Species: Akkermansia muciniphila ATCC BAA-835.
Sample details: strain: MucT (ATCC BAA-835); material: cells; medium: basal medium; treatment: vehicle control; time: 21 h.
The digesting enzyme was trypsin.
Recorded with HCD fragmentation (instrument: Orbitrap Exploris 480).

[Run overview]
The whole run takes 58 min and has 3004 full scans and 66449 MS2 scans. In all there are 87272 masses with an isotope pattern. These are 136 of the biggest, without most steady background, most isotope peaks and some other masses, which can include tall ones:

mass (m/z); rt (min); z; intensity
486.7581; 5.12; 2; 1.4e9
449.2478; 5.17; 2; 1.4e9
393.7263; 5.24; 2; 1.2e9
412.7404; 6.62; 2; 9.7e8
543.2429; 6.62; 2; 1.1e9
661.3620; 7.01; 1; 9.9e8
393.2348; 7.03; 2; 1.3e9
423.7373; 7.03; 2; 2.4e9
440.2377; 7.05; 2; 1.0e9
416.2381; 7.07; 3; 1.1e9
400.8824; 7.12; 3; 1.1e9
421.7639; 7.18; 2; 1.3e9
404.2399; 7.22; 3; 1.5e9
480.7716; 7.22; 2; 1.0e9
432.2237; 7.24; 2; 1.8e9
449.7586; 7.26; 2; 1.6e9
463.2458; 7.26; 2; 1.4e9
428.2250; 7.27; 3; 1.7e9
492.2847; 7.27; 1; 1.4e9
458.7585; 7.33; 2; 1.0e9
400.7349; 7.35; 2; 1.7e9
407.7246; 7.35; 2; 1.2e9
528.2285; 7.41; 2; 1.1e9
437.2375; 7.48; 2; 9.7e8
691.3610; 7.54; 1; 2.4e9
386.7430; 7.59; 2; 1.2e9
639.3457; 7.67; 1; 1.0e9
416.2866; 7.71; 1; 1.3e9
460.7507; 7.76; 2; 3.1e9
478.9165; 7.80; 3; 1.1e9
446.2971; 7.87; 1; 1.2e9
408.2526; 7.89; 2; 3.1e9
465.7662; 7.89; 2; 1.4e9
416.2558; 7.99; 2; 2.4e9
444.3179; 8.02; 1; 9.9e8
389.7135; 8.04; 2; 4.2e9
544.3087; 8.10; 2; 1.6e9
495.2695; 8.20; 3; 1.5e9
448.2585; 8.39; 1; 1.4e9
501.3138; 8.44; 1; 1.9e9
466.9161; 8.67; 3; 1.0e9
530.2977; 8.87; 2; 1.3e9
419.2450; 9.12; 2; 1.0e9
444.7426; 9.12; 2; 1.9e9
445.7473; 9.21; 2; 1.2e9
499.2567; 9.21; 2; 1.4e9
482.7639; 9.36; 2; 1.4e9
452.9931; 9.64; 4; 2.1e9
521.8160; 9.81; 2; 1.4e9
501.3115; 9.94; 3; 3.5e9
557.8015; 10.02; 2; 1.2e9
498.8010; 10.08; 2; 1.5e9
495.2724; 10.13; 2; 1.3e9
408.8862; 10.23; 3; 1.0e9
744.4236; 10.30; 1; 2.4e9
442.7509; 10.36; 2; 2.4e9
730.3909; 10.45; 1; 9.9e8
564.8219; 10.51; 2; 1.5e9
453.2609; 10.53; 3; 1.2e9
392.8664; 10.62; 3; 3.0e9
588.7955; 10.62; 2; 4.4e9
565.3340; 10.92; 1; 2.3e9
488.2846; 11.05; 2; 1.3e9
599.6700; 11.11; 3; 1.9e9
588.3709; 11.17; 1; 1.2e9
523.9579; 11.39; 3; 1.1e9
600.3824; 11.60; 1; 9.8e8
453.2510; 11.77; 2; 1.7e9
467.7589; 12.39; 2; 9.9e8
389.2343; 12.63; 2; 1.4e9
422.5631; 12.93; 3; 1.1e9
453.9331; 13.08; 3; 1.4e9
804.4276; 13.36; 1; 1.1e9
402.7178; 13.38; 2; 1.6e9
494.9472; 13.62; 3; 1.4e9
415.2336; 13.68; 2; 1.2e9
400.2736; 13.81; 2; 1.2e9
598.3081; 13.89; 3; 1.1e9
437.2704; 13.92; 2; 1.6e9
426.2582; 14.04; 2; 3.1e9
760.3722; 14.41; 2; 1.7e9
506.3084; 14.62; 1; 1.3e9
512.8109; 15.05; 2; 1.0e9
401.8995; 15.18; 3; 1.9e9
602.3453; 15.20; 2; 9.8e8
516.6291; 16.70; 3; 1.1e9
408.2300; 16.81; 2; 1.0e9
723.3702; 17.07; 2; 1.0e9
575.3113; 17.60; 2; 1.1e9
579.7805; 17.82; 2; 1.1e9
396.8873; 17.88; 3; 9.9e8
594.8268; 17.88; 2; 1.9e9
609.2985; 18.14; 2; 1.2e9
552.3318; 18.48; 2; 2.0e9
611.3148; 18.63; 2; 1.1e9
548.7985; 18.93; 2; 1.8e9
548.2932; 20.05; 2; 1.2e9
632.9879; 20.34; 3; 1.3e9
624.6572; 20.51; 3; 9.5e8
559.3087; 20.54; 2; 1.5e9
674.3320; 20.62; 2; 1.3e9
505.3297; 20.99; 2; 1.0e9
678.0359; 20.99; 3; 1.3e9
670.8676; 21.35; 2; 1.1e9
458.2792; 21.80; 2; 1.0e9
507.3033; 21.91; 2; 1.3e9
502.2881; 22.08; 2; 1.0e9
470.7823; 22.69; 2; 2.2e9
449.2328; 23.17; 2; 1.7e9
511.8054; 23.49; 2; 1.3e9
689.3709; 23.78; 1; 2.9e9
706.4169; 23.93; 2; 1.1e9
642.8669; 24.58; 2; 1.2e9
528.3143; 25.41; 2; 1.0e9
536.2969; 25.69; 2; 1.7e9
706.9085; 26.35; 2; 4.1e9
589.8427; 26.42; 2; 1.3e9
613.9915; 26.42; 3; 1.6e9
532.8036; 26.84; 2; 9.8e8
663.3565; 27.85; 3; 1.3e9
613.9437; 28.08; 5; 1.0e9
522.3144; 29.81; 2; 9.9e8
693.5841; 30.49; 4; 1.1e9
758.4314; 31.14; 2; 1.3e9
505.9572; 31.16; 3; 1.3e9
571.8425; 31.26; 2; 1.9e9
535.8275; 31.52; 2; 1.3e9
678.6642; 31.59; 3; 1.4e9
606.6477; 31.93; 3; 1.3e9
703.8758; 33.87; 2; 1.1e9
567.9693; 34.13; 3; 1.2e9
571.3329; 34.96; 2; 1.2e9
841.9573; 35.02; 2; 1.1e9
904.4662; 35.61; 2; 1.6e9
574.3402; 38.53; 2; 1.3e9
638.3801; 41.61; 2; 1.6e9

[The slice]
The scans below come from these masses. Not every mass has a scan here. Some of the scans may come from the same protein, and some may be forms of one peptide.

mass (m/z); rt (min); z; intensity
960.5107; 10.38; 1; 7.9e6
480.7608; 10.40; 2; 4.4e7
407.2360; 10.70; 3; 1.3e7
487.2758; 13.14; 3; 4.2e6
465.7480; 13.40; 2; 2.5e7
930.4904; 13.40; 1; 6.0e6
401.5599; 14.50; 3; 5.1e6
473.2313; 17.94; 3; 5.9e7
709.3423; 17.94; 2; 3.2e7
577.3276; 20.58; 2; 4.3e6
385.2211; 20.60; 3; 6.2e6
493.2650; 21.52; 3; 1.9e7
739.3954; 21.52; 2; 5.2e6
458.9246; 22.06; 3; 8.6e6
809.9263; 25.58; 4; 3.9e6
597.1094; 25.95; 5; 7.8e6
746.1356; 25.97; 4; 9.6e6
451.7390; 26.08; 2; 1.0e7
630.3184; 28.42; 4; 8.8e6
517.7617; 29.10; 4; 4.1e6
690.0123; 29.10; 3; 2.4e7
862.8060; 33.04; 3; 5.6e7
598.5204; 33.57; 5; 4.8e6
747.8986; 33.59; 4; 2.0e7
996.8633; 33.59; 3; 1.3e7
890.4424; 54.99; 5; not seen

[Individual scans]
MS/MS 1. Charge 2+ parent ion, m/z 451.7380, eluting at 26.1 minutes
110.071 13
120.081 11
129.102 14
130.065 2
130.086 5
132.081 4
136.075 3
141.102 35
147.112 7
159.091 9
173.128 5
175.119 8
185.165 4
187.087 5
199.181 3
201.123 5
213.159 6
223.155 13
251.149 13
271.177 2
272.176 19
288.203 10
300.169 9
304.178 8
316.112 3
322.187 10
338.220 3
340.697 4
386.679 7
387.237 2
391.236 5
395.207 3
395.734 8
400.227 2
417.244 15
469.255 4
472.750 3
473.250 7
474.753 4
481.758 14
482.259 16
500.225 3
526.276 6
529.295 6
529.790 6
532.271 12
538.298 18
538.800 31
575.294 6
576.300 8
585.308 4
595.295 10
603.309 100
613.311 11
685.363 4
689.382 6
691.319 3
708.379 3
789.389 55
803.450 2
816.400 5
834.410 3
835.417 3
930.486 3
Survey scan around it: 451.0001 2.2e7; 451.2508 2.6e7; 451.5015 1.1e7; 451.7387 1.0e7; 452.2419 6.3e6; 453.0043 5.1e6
Peptide: IWADELR
Probability: 90%
From: Peptidase M42 family protein (Amuc_0537, B2UP05)
Identified fragments: 159.091 is imm(W); 175.119 is y1; 271.177 is y2-NH3; 272.176 is a2; 288.203 is y2; 300.169 is b2; 316.112 is int ADE; 417.244 is y3; 532.271 is y4; 603.309 is y5; 789.389 is y6
Probably mixed in: HIAFGSILGDDRKPFK (4+, m/z 451.00): 147.112 is y1; 251.149 is b2; 322.187 is b3; 391.236 is y3; 469.255 is b4; 526.276 is b5; 613.311 is b6

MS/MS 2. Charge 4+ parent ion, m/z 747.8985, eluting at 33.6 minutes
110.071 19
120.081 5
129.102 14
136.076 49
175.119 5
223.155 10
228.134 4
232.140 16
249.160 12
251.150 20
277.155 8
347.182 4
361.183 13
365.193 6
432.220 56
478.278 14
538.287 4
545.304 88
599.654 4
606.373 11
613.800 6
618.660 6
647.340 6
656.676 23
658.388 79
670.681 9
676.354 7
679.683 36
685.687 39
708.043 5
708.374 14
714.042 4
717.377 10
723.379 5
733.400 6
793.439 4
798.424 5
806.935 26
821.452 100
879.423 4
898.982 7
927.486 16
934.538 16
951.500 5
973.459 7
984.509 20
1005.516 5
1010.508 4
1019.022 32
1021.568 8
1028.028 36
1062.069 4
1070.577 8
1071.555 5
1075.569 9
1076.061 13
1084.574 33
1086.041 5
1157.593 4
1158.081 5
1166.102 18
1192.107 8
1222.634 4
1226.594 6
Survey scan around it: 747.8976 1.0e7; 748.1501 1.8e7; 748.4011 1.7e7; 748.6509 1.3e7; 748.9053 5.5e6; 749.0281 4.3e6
Peptide: HLNIKPQVDRYTFPSGNSLYLLAEGR
Probability: 99%
From: Adenosylhomocysteinase (ahcY, B2UR10)
Identified fragments: 110.071 is imm(H); 120.081 is imm(F); 136.076 is imm(Y); 175.119 is y1; 223.155 is a2; 228.134 is int LN; 232.140 is y2; 249.160 is int LY-CO; 251.150 is b2; 277.155 is int LY; 347.182 is b3-H2O; 361.183 is y3; 365.193 is b3; 432.220 is y4; 478.278 is b4; 538.287 is b13³⁺; 545.304 is y5; 599.654 is b15³⁺; 606.373 is b5; 618.660 is b16³⁺; 656.676 is b17³⁺; 658.388 is y6; 685.687 is b18³⁺; 723.379 is b19³⁺; 733.400 is b12²⁺; 798.424 is b13-NH3²⁺; 806.935 is b13²⁺; 821.452 is y7; 898.982 is b15²⁺; 927.486 is b16²⁺; 934.538 is y8; 984.509 is b17²⁺; 1019.022 is b18-H2O²⁺; 1021.568 is y9; 1028.028 is b18²⁺; 1075.569 is b19-H2O²⁺; 1076.061 is b19-NH3²⁺; 1084.574 is b19²⁺; 1157.593 is b20-NH3²⁺; 1166.102 is b20²⁺; 1192.107 is y21²⁺; 1222.634 is b21²⁺

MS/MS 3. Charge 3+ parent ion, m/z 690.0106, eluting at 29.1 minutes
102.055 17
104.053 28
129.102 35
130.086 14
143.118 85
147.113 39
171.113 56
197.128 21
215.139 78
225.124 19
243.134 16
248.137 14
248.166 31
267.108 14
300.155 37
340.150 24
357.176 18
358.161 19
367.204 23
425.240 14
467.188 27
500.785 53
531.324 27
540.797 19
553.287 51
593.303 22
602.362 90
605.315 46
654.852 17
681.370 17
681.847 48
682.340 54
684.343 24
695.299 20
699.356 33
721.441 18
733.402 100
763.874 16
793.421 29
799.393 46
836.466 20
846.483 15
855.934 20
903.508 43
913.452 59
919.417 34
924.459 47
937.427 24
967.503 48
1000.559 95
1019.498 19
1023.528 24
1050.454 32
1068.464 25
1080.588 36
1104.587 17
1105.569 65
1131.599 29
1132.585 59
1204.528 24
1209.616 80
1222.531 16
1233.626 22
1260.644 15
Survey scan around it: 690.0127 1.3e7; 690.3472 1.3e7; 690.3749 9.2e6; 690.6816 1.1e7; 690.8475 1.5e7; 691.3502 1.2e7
Peptide: ELDIAEHEMPGLMAVREK
Probability: 99%
From: Adenosylhomocysteinase (ahcY, B2UR10)
Identified fragments: 102.055 is a1; 104.053 is imm(M); 129.102 is y1-H2O; 130.086 is y1-NH3; 147.113 is y1; 215.139 is a2; 225.124 is b2-H2O; 243.134 is b2; 267.108 is int EH; 340.150 is b3-H2O; 358.161 is b3; 367.204 is y6²⁺; 467.188 is int AEHE; 500.785 is y9²⁺; 531.324 is y4; 602.362 is y5; 699.356 is y12²⁺; 733.402 is y6; 763.874 is y13²⁺; 799.393 is y14²⁺; 846.483 is y7; 855.934 is y15²⁺; 903.508 is y8; 913.452 is y16²⁺; 919.417 is b8-H2O; 937.427 is b8; 1000.559 is y9; 1050.454 is b9-H2O; 1068.464 is b9; 1131.599 is y10; 1204.528 is b11-H2O; 1222.531 is b11; 1260.644 is y11
Probably mixed in: AVELMDRFGITK (2+, m/z 690.37): 171.113 is b2; 300.155 is b3; 836.466 is y7; 967.503 is y8; 1019.498 is b9; 1080.588 is y9; 1132.585 is b10; 1233.626 is b11

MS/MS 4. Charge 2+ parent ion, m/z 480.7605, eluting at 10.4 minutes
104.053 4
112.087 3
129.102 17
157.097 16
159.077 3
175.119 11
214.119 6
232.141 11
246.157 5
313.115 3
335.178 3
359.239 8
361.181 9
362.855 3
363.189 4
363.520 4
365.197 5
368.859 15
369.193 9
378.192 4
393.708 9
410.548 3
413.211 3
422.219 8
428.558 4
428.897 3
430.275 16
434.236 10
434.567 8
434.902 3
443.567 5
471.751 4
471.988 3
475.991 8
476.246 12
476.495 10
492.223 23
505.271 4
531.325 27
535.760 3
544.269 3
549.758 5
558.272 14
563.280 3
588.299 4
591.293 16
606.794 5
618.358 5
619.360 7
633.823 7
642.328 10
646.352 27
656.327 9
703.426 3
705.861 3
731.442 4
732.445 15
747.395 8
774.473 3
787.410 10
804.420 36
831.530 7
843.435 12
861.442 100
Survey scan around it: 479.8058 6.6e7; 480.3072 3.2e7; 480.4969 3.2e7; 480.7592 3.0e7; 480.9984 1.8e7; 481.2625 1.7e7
Peptide: VGGTDTAIAR
Probability: 99%
From: Peptidase M42 family protein (Amuc_0537, B2UP05)
Identified fragments: 112.087 is imm(R-NH3); 129.102 is a2; 157.097 is b2; 159.077 is int GT; 175.119 is y1; 214.119 is b3; 246.157 is y2; 359.239 is y3; 365.197 is y7-H2O²⁺; 393.708 is y8-H2O²⁺; 422.219 is y9-H2O²⁺; 430.275 is y4; 471.751 is precursor-H2O²⁺; 531.325 is y5; 646.352 is y6; 747.395 is y7; 804.420 is y8; 843.435 is y9-H2O; 861.442 is y9

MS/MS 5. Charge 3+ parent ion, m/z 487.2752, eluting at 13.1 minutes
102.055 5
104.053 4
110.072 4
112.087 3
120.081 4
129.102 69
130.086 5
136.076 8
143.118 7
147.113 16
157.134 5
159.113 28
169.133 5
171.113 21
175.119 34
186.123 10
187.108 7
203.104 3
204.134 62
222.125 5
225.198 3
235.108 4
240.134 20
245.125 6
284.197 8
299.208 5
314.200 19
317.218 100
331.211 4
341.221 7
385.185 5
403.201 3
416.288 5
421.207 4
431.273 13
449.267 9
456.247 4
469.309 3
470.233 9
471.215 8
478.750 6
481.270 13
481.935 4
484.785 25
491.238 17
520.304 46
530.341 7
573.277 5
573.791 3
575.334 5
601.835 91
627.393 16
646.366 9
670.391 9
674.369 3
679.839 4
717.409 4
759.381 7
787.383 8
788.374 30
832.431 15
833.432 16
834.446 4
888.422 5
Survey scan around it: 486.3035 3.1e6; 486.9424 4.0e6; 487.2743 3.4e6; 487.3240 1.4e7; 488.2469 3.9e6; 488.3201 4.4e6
Peptide: EKYAAARPLEGVR
Probability: 90%
From: Adenosylhomocysteinase (ahcY, B2UR10)
Identified fragments: 102.055 is a1; 112.087 is imm(R-NH3); 136.076 is imm(Y); 175.119 is y1; 240.134 is b2-H2O; 331.211 is y3; 403.201 is b3-H2O; 421.207 is b3; 449.267 is y8²⁺; 481.270 is precursor-H2O³⁺; 484.785 is y9²⁺; 520.304 is y10²⁺; 601.835 is y11²⁺; 670.391 is y6

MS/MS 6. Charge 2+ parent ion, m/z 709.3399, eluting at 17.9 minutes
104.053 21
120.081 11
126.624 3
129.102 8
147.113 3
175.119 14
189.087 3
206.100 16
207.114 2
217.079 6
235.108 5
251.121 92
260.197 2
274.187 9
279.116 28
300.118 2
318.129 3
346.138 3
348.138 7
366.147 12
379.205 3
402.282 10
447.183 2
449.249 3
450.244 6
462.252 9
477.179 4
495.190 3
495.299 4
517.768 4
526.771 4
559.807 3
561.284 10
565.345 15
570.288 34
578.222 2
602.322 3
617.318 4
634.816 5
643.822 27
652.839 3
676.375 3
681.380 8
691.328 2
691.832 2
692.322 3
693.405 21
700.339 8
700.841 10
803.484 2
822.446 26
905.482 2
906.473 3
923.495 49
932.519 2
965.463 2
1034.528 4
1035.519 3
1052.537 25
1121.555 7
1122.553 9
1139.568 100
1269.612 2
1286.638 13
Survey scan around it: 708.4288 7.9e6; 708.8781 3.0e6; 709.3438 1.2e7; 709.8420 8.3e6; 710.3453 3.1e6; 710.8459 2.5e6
Peptide: MFSETEQYKVR
Probability: 90%
From: Adenosylhomocysteinase (ahcY, B2UR10)
Identified fragments: 104.053 is imm(M); 120.081 is imm(F); 175.119 is y1; 207.114 is int FS-CO; 235.108 is int FS; 251.121 is a2; 274.187 is y2; 279.116 is b2; 300.118 is int SET-H2O; 318.129 is int SET; 348.138 is b3-H2O; 366.147 is b3; 402.282 is y3; 462.252 is y7²⁺; 477.179 is b4-H2O; 495.190 is b4; 517.768 is y8-H2O²⁺; 526.771 is y8²⁺; 561.284 is y9-H2O²⁺; 565.345 is y4; 570.288 is y9²⁺; 578.222 is b5-H2O; 634.816 is y10-H2O²⁺; 643.822 is y10²⁺; 676.375 is y5-NH3; 693.405 is y5; 700.339 is precursor-H2O²⁺; 700.841 is precursor-H2O²⁺ isotope; 822.446 is y6; 905.482 is y7-H2O; 906.473 is y7-NH3; 923.495 is y7; 1034.528 is y8-H2O; 1035.519 is y8-NH3; 1052.537 is y8; 1121.555 is y9-H2O; 1122.553 is y9-H2O isotope; 1139.568 is y9; 1269.612 is y10-NH3; 1286.638 is y10

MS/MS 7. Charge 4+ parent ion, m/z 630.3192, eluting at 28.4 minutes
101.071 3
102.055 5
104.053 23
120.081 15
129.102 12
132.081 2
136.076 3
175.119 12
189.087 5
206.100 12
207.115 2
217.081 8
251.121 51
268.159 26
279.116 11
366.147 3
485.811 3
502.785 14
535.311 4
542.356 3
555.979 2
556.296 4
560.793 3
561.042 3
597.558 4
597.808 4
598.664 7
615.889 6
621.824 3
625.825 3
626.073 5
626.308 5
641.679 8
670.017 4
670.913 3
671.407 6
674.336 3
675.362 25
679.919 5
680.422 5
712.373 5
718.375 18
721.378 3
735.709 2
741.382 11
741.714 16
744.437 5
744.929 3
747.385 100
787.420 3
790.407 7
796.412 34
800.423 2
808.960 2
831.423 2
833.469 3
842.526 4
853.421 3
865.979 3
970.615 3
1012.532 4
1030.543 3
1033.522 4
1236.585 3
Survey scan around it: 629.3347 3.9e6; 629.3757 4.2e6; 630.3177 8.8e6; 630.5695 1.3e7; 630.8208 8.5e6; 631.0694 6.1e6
Relative to scan 6, the neutral mass is about 1100.58 Da heavier. The peaks in common include scan 6's b2, b3 and y1. Moved by the same mass, divided by the ion's charge: scan 6's y7²⁺ to 1012.532 (y17²⁺ here).
Peptide: MFSETEQYKVRDIGLADFGRR
Probability: 99%
From: Adenosylhomocysteinase (ahcY, B2UR10)
Identified fragments: 101.071 is imm(Q); 102.055 is imm(E); 104.053 is imm(M); 120.081 is imm(F); 136.076 is imm(Y); 175.119 is y1; 189.087 is int SE-CO; 217.081 is int SE; 251.121 is a2; 268.159 is y4²⁺; 279.116 is b2; 366.147 is b3; 502.785 is y9²⁺; 535.311 is y4; 555.979 is y14³⁺; 560.793 is y19⁴⁺; 561.042 is y19⁴⁺ isotope; 597.558 is y20⁴⁺; 597.808 is y20⁴⁺ isotope; 598.664 is y15³⁺; 641.679 is y16³⁺; 675.362 is y17³⁺; 718.375 is y18³⁺; 721.378 is y6; 747.385 is y19³⁺; 796.412 is y20³⁺; 833.469 is y14²⁺; 1012.532 is y17²⁺

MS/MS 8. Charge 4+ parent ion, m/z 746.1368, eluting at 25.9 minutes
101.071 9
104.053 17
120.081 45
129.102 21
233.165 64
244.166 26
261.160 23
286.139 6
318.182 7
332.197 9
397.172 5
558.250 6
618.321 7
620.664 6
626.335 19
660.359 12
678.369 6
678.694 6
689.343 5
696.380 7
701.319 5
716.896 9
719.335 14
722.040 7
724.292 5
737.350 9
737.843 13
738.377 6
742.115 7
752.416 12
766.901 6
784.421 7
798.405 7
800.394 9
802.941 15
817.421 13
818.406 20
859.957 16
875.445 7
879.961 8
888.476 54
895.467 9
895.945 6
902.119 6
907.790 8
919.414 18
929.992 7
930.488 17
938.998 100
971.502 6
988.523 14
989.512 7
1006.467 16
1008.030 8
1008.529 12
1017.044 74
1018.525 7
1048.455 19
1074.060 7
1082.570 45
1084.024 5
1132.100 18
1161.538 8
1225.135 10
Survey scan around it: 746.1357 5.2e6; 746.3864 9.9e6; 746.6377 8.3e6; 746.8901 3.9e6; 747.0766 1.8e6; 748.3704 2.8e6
Peptide: FLGSQGEVMGVTGNTAIHLREPGEKEPK
Probability: 99%
From: Peptidase M42 family protein (Amuc_0537, B2UP05)
Identified fragments: 101.071 is imm(Q); 104.053 is imm(M); 120.081 is imm(F); 129.102 is y1-H2O; 233.165 is a2; 244.166 is y2; 261.160 is b2; 286.139 is int GEV; 318.182 is b3; 626.335 is y17³⁺; 660.359 is y11²⁺; 678.369 is y19³⁺; 701.319 is b7-H2O; 716.896 is y12²⁺; 719.335 is b7; 722.040 is y20³⁺; 752.416 is y13²⁺; 784.421 is y7; 800.394 is b8-H2O; 802.941 is y14²⁺; 818.406 is b8; 859.957 is y15²⁺; 879.961 is y16-NH3²⁺; 888.476 is y16²⁺; 907.790 is y26³⁺; 929.992 is y17-H2O²⁺; 930.488 is y17-NH3²⁺; 938.998 is y17²⁺; 988.523 is y18²⁺; 1006.467 is b10; 1008.030 is y19-H2O²⁺; 1008.529 is y19-NH3²⁺; 1017.044 is y19²⁺; 1074.060 is y20-NH3²⁺; 1082.570 is y20²⁺; 1132.100 is y21²⁺; 1225.135 is y23²⁺

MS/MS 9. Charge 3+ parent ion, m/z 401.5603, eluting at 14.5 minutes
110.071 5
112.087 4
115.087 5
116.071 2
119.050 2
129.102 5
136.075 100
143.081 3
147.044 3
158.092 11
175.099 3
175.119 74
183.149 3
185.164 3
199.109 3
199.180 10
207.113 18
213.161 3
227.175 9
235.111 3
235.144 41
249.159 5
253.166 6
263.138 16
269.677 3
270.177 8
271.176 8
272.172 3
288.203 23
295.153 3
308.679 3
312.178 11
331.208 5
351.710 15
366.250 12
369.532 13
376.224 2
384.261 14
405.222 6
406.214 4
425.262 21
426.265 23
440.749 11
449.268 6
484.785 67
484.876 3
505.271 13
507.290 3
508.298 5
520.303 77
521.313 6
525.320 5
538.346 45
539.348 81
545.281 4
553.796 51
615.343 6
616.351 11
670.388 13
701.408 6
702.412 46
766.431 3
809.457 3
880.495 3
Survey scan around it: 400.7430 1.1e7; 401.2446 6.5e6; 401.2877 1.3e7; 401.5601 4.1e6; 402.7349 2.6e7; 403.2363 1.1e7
Relative to scan 5, this peptide measures about 257.14 Da lighter. The peaks in common include scan 5's y1, y3, y6, y8²⁺, y9²⁺ and y10²⁺.
Peptide: YAAARPLEGVR
Probability: 99%
From: Adenosylhomocysteinase (ahcY, B2UR10)
Identified fragments: 112.087 is imm(R-NH3); 136.075 is imm(Y); 158.092 is y1-NH3; 175.119 is y1; 207.113 is a2; 235.111 is b2; 331.208 is y3; 440.749 is y8-NH3²⁺; 449.268 is y8²⁺; 484.785 is y9²⁺; 520.303 is y10²⁺; 670.388 is y6; 809.457 is y7-NH3; 880.495 is y8-NH3

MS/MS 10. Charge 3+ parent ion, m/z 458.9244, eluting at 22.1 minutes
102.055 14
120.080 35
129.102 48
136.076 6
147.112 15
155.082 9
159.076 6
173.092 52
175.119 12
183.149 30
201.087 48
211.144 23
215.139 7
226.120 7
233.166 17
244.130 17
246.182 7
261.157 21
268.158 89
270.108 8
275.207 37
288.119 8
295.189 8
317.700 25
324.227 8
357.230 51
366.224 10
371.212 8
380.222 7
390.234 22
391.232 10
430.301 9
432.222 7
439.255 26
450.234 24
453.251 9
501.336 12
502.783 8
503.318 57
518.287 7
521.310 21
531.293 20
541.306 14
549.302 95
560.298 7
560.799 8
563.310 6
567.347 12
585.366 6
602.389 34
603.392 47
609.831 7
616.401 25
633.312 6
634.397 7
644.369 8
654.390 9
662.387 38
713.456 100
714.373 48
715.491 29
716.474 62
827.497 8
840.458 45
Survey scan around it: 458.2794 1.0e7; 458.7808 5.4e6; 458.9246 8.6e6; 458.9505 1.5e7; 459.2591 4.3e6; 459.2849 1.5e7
Against scan 7, the neutral mass is about 1143.50 Da lighter. Recurring here: scan 7's y1, y4²⁺ and y9²⁺.
Peptide: VRDIGLADFGRR
Probability: 99%
From: Adenosylhomocysteinase (ahcY, B2UR10)
Identified fragments: 120.080 is b2-NH3²⁺; 175.119 is y1; 268.158 is y4²⁺; 371.212 is y3-NH3; 453.251 is precursor-NH3³⁺; 502.783 is y9²⁺; 518.287 is y4-NH3; 541.306 is b5; 560.298 is y10²⁺; 560.799 is y10²⁺ isotope; 633.312 is y5-NH3; 654.390 is b6; 840.458 is b8
Probably mixed in: GTKYVIPIIDKK (3+, m/z 458.95): 147.112 is y1; 159.076 is b2; 275.207 is y2; 390.234 is y3; 450.234 is b4; 503.318 is y4; 549.302 is b5; 616.401 is y5; 662.387 is b6; 713.456 is y6

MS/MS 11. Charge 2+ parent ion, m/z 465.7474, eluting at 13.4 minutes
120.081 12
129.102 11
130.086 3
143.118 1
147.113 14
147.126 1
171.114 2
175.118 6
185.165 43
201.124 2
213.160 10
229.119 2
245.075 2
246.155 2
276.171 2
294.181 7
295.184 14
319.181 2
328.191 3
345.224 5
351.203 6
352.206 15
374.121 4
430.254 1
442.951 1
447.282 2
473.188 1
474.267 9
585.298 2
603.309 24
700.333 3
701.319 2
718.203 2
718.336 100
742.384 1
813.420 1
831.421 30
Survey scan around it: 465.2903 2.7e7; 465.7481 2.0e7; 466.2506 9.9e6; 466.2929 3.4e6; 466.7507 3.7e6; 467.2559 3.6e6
Peptide: VLDEEVAR
Probability: 99%
From: Adenosylhomocysteinase (ahcY, B2UR10)
Identified fragments: 143.118 is int VA-CO; 171.114 is int VA; 175.118 is y1; 185.165 is a2; 201.124 is int LD-CO; 213.160 is b2; 229.119 is int LD; 245.075 is int DE; 246.155 is y2; 328.191 is b3; 345.224 is y3; 374.121 is int DEE; 473.188 is int DEEV; 474.267 is y4; 585.298 is y5-H2O; 603.309 is y5; 718.336 is y6; 831.421 is y7

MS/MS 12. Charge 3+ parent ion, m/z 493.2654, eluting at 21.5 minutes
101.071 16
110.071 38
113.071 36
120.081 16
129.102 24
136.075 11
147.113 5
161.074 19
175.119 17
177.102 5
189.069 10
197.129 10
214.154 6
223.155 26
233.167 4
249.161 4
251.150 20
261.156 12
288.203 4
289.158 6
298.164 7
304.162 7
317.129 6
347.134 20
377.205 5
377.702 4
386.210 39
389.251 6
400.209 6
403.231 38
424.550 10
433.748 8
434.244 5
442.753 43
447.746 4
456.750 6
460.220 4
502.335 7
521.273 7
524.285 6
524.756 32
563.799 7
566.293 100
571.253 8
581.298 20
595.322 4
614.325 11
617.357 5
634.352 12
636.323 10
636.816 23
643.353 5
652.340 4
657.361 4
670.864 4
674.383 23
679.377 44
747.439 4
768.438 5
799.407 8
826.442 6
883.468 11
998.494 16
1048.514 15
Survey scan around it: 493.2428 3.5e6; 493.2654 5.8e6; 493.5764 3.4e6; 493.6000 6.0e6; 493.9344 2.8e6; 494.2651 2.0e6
Peptide: HITKDGFLYVER
Probability: 99%
From: Peptidase M42 family protein (Amuc_0537, B2UP05)
Identified fragments: 110.071 is imm(H); 120.081 is imm(F); 136.075 is imm(Y); 175.119 is y1; 223.155 is a2; 251.150 is b2; 289.158 is b5-H2O²⁺; 298.164 is b5²⁺; 304.162 is y2; 400.209 is b7²⁺; 403.231 is y3; 447.746 is b8-H2O²⁺; 456.750 is b8²⁺; 563.799 is y9²⁺; 566.293 is y4; 595.322 is b5; 614.325 is y10²⁺; 652.340 is b6; 670.864 is y11²⁺; 679.377 is y5; 799.407 is b7; 826.442 is y6; 883.468 is y7; 998.494 is y8

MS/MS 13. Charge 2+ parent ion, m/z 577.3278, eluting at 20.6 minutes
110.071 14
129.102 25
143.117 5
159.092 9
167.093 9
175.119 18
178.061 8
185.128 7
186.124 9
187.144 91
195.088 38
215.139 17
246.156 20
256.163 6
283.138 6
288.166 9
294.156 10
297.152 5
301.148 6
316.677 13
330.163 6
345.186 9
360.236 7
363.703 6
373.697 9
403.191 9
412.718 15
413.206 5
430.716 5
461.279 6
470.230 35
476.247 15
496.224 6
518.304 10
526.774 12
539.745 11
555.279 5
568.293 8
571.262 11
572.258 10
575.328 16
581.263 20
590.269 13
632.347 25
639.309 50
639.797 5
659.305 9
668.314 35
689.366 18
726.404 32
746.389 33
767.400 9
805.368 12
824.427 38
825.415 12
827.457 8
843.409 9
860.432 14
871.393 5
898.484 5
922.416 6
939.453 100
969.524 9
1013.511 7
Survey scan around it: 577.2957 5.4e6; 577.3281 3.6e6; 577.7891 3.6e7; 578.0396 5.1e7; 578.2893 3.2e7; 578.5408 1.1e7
Peptide: IAAATPGIFHR
Probability: 90%
From: Adenosylhomocysteinase (ahcY, B2UR10)
Identified fragments: 110.071 is imm(H); 175.119 is y1; 185.128 is b2; 256.163 is b3; 363.703 is y6²⁺; 726.404 is y6; 827.457 is y7; 898.484 is y8; 969.524 is y9
Probably mixed in: GHVNYPHWSTVGLNGGGGGTGKR (4+, m/z 577.79): 195.088 is b2; 294.156 is b3; 360.236 is y3; 461.279 is y4; 518.304 is y5; 571.262 is b5; 575.328 is y6; 632.347 is y7; 668.314 is b6; 689.366 is y8; 746.389 is y9; 805.368 is b7; 860.432 is y10

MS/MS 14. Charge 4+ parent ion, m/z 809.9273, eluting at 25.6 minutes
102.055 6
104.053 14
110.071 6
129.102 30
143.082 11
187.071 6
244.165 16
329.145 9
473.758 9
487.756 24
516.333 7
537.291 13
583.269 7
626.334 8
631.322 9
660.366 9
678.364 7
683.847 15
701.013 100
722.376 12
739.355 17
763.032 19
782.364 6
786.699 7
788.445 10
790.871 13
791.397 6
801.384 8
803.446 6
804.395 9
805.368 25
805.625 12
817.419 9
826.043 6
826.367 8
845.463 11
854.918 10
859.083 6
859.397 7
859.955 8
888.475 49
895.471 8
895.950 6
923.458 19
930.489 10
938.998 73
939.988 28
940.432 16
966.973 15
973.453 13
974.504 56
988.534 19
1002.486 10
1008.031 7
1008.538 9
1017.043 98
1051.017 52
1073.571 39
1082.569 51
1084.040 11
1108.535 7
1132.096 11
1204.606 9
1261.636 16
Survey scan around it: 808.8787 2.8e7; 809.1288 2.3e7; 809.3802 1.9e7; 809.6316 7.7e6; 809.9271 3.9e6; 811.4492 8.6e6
Compared with scan 8, the neutral mass is about 255.16 Da heavier. Recurring here: scan 8's y16²⁺, y17²⁺, y17³⁺, y18²⁺, y19²⁺, y19³⁺, y20²⁺ and y21²⁺. Shifted by that mass: that scan's b2 to 516.333 (b4 here), b7 to 974.504 (b9 here), b8 to 1073.571 (b10 here), b10 to 1261.636 (b12 here).
Peptide: VRFLGSQGEVMGVTGNTAIHLREPGEKEPK
Probability: 90%
From: Peptidase M42 family protein (Amuc_0537, B2UP05)
Identified fragments: 102.055 is imm(E); 104.053 is imm(M); 110.071 is imm(H); 129.102 is y1-H2O; 187.071 is int GE; 244.165 is y2; 487.756 is b9²⁺; 516.333 is b4; 537.291 is b10²⁺; 626.334 is y17³⁺; 631.322 is b12²⁺; 678.364 is y19³⁺; 722.376 is b14-H2O²⁺; 788.445 is b7; 845.463 is b8; 859.955 is y15²⁺; 888.475 is y16²⁺; 930.489 is y17-NH3²⁺; 938.998 is y17²⁺; 974.504 is b9; 988.534 is y18²⁺; 1008.031 is y19-H2O²⁺; 1008.538 is y19-NH3²⁺; 1017.043 is y19²⁺; 1073.571 is b10; 1082.569 is y20²⁺; 1132.096 is y21²⁺; 1204.606 is b11; 1261.636 is b12

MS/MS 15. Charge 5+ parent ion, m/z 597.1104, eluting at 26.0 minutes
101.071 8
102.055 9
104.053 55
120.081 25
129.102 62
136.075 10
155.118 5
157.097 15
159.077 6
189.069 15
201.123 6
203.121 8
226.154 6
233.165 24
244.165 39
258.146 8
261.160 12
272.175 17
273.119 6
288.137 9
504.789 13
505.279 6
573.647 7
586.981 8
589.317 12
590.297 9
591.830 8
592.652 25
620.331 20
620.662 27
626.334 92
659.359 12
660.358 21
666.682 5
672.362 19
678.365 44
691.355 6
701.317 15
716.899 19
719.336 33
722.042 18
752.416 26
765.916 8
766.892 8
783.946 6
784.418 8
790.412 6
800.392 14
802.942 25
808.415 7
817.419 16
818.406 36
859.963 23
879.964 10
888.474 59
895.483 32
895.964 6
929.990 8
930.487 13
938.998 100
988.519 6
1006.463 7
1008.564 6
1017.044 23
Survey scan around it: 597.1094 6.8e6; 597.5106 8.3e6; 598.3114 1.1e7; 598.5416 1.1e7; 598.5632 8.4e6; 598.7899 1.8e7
The same neutral mass as scan 8, at another charge and at about the same time. The peaks in common include scan 8's y14²⁺, y15²⁺, y16²⁺, y17²⁺, y17³⁺, y19²⁺, y19³⁺ and y20³⁺.
Peptide: FLGSQGEVMGVTGNTAIHLREPGEKEPK
Probability: 99%
From: Peptidase M42 family protein (Amuc_0537, B2UP05)
Identified fragments: 101.071 is imm(Q); 102.055 is imm(E); 104.053 is imm(M); 120.081 is imm(F); 129.102 is y1-H2O; 157.097 is int GV; 159.077 is int TG; 189.069 is int MG; 201.123 is int VT; 226.154 is y2-H2O; 233.165 is a2; 244.165 is y2; 258.146 is int EK; 261.160 is b2; 273.119 is int GSQ; 288.137 is int VMG; 573.647 is y15³⁺; 590.297 is b6; 591.830 is y10²⁺; 592.652 is y16³⁺; 626.334 is y17³⁺; 659.359 is y18³⁺; 660.358 is y11²⁺; 678.365 is y19³⁺; 716.899 is y12²⁺; 719.336 is b7; 722.042 is y20³⁺; 752.416 is y13²⁺; 784.418 is y7; 790.412 is a8; 800.392 is b8-H2O; 802.942 is y14²⁺; 818.406 is b8; 859.963 is y15²⁺; 879.964 is y16-NH3²⁺; 888.474 is y16²⁺; 929.990 is y17-H2O²⁺; 930.487 is y17-NH3²⁺; 938.998 is y17²⁺; 1006.463 is b10; 1017.044 is y19²⁺

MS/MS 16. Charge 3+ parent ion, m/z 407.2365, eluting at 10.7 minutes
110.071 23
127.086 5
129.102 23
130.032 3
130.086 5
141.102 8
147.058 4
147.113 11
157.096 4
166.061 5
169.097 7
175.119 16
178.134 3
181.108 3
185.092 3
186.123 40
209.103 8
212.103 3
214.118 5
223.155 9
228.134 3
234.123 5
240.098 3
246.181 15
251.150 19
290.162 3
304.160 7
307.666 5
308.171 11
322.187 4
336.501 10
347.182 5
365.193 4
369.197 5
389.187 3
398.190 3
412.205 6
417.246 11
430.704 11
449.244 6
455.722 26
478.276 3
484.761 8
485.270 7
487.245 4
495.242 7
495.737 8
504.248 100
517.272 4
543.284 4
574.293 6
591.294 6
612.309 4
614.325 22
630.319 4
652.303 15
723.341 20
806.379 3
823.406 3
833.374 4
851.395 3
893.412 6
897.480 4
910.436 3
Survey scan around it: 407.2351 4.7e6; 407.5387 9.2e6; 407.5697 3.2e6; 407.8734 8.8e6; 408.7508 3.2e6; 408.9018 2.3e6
Relative to scan 2, the neutral mass is about 1768.88 Da lighter. Recurring here: scan 2's b2, b3, b4 and y1. Shifted by that mass, divided by the ion's charge: scan 2's y21²⁺ to 307.666 (y5²⁺ here).
Peptide: HLNIKPQVDR
Probability: 99%
From: Adenosylhomocysteinase (ahcY, B2UR10)
Identified fragments: 110.071 is imm(H); 175.119 is y1; 223.155 is a2; 251.150 is b2; 307.666 is y5²⁺; 347.182 is b3-H2O; 365.193 is b3; 478.276 is b4; 517.272 is y4; 614.325 is y5

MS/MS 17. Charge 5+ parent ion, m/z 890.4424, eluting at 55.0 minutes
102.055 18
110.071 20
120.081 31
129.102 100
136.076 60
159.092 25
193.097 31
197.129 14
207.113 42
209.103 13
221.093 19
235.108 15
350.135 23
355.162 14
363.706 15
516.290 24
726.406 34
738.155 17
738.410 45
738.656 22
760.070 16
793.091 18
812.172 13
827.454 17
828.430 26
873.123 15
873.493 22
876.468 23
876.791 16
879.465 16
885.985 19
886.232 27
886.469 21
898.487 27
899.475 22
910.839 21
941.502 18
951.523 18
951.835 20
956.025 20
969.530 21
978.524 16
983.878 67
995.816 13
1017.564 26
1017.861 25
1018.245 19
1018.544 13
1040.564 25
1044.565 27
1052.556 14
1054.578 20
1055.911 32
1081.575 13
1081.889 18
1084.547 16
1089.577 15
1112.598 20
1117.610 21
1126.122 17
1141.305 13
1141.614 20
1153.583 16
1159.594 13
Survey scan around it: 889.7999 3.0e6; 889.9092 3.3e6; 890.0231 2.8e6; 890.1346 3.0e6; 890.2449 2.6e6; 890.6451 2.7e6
Relative to scan 13, this peptide measures about 3294.53 Da heavier. Recurring here: that scan's y6, y6²⁺, y7, y8 and y9.
Peptide: GYEMEEGSDWVDTPSESEEEEVVKALLKKIAAATPGIFHR
Probability: 90%
From: Adenosylhomocysteinase (ahcY, B2UR10)
Identified fragments: 102.055 is imm(E); 110.071 is imm(H); 120.081 is imm(F); 136.076 is imm(Y); 159.092 is imm(W); 193.097 is a2; 221.093 is b2; 350.135 is b3; 363.706 is y6²⁺; 726.406 is y6; 827.454 is y7; 898.487 is y8; 951.523 is y26³⁺; 969.530 is y9; 983.878 is y27³⁺; 1017.564 is y28³⁺; 1040.564 is y10; 1055.911 is y29³⁺

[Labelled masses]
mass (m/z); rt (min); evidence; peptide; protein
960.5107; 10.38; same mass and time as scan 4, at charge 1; VGGTDTAIAR; Peptidase M42 family protein (B2UP05)
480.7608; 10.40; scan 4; VGGTDTAIAR; Peptidase M42 family protein (B2UP05)
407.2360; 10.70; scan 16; HLNIKPQVDR; ahcY
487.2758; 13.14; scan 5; EKYAAARPLEGVR; ahcY
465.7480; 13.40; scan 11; VLDEEVAR; ahcY
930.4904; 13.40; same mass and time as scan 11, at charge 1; VLDEEVAR; ahcY
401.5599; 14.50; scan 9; YAAARPLEGVR; ahcY
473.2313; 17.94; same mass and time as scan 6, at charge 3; MFSETEQYKVR; ahcY
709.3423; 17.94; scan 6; MFSETEQYKVR; ahcY
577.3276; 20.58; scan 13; IAAATPGIFHR; ahcY
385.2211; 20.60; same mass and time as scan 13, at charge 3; IAAATPGIFHR; ahcY
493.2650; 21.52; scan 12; HITKDGFLYVER; Peptidase M42 family protein (B2UP05)
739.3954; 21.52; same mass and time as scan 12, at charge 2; HITKDGFLYVER; Peptidase M42 family protein (B2UP05)
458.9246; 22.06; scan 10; VRDIGLADFGRR; ahcY
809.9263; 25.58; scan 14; VRFLGSQGEVMGVTGNTAIHLREPGEKEPK; Peptidase M42 family protein (B2UP05)
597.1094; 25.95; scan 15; FLGSQGEVMGVTGNTAIHLREPGEKEPK; Peptidase M42 family protein (B2UP05)
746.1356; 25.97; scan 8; FLGSQGEVMGVTGNTAIHLREPGEKEPK; Peptidase M42 family protein (B2UP05)
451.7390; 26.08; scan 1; IWADELR; Peptidase M42 family protein (B2UP05)
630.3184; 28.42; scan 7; MFSETEQYKVRDIGLADFGRR; ahcY
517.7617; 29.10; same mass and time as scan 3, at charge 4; ELDIAEHEMPGLMAVREK; ahcY
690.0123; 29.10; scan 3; ELDIAEHEMPGLMAVREK; ahcY
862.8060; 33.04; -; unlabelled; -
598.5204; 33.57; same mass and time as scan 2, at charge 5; HLNIKPQVDRYTFPSGNSLYLLAEGR; ahcY
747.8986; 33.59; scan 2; HLNIKPQVDRYTFPSGNSLYLLAEGR; ahcY
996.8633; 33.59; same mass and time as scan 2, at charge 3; HLNIKPQVDRYTFPSGNSLYLLAEGR; ahcY
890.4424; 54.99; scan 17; GYEMEEGSDWVDTPSESEEEEVVKALLKKIAAATPGIFHR; ahcY

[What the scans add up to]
- Scans 1, 4, 8, 12, 14 and 15: 5 peptides of Peptidase M42 family protein (Amuc_0537, B2UP05). These scans cover residues 30-36, 79-100 and 104-133 of its 359 residues.
- Scans 2, 3, 5, 6, 7, 9, 10, 11, 13, 16 and 17: 11 peptides of Adenosylhomocysteinase (ahcY, B2UR10). These scans cover residues 1-50, 144-183, 357-382 and 428-435 of its 471 residues.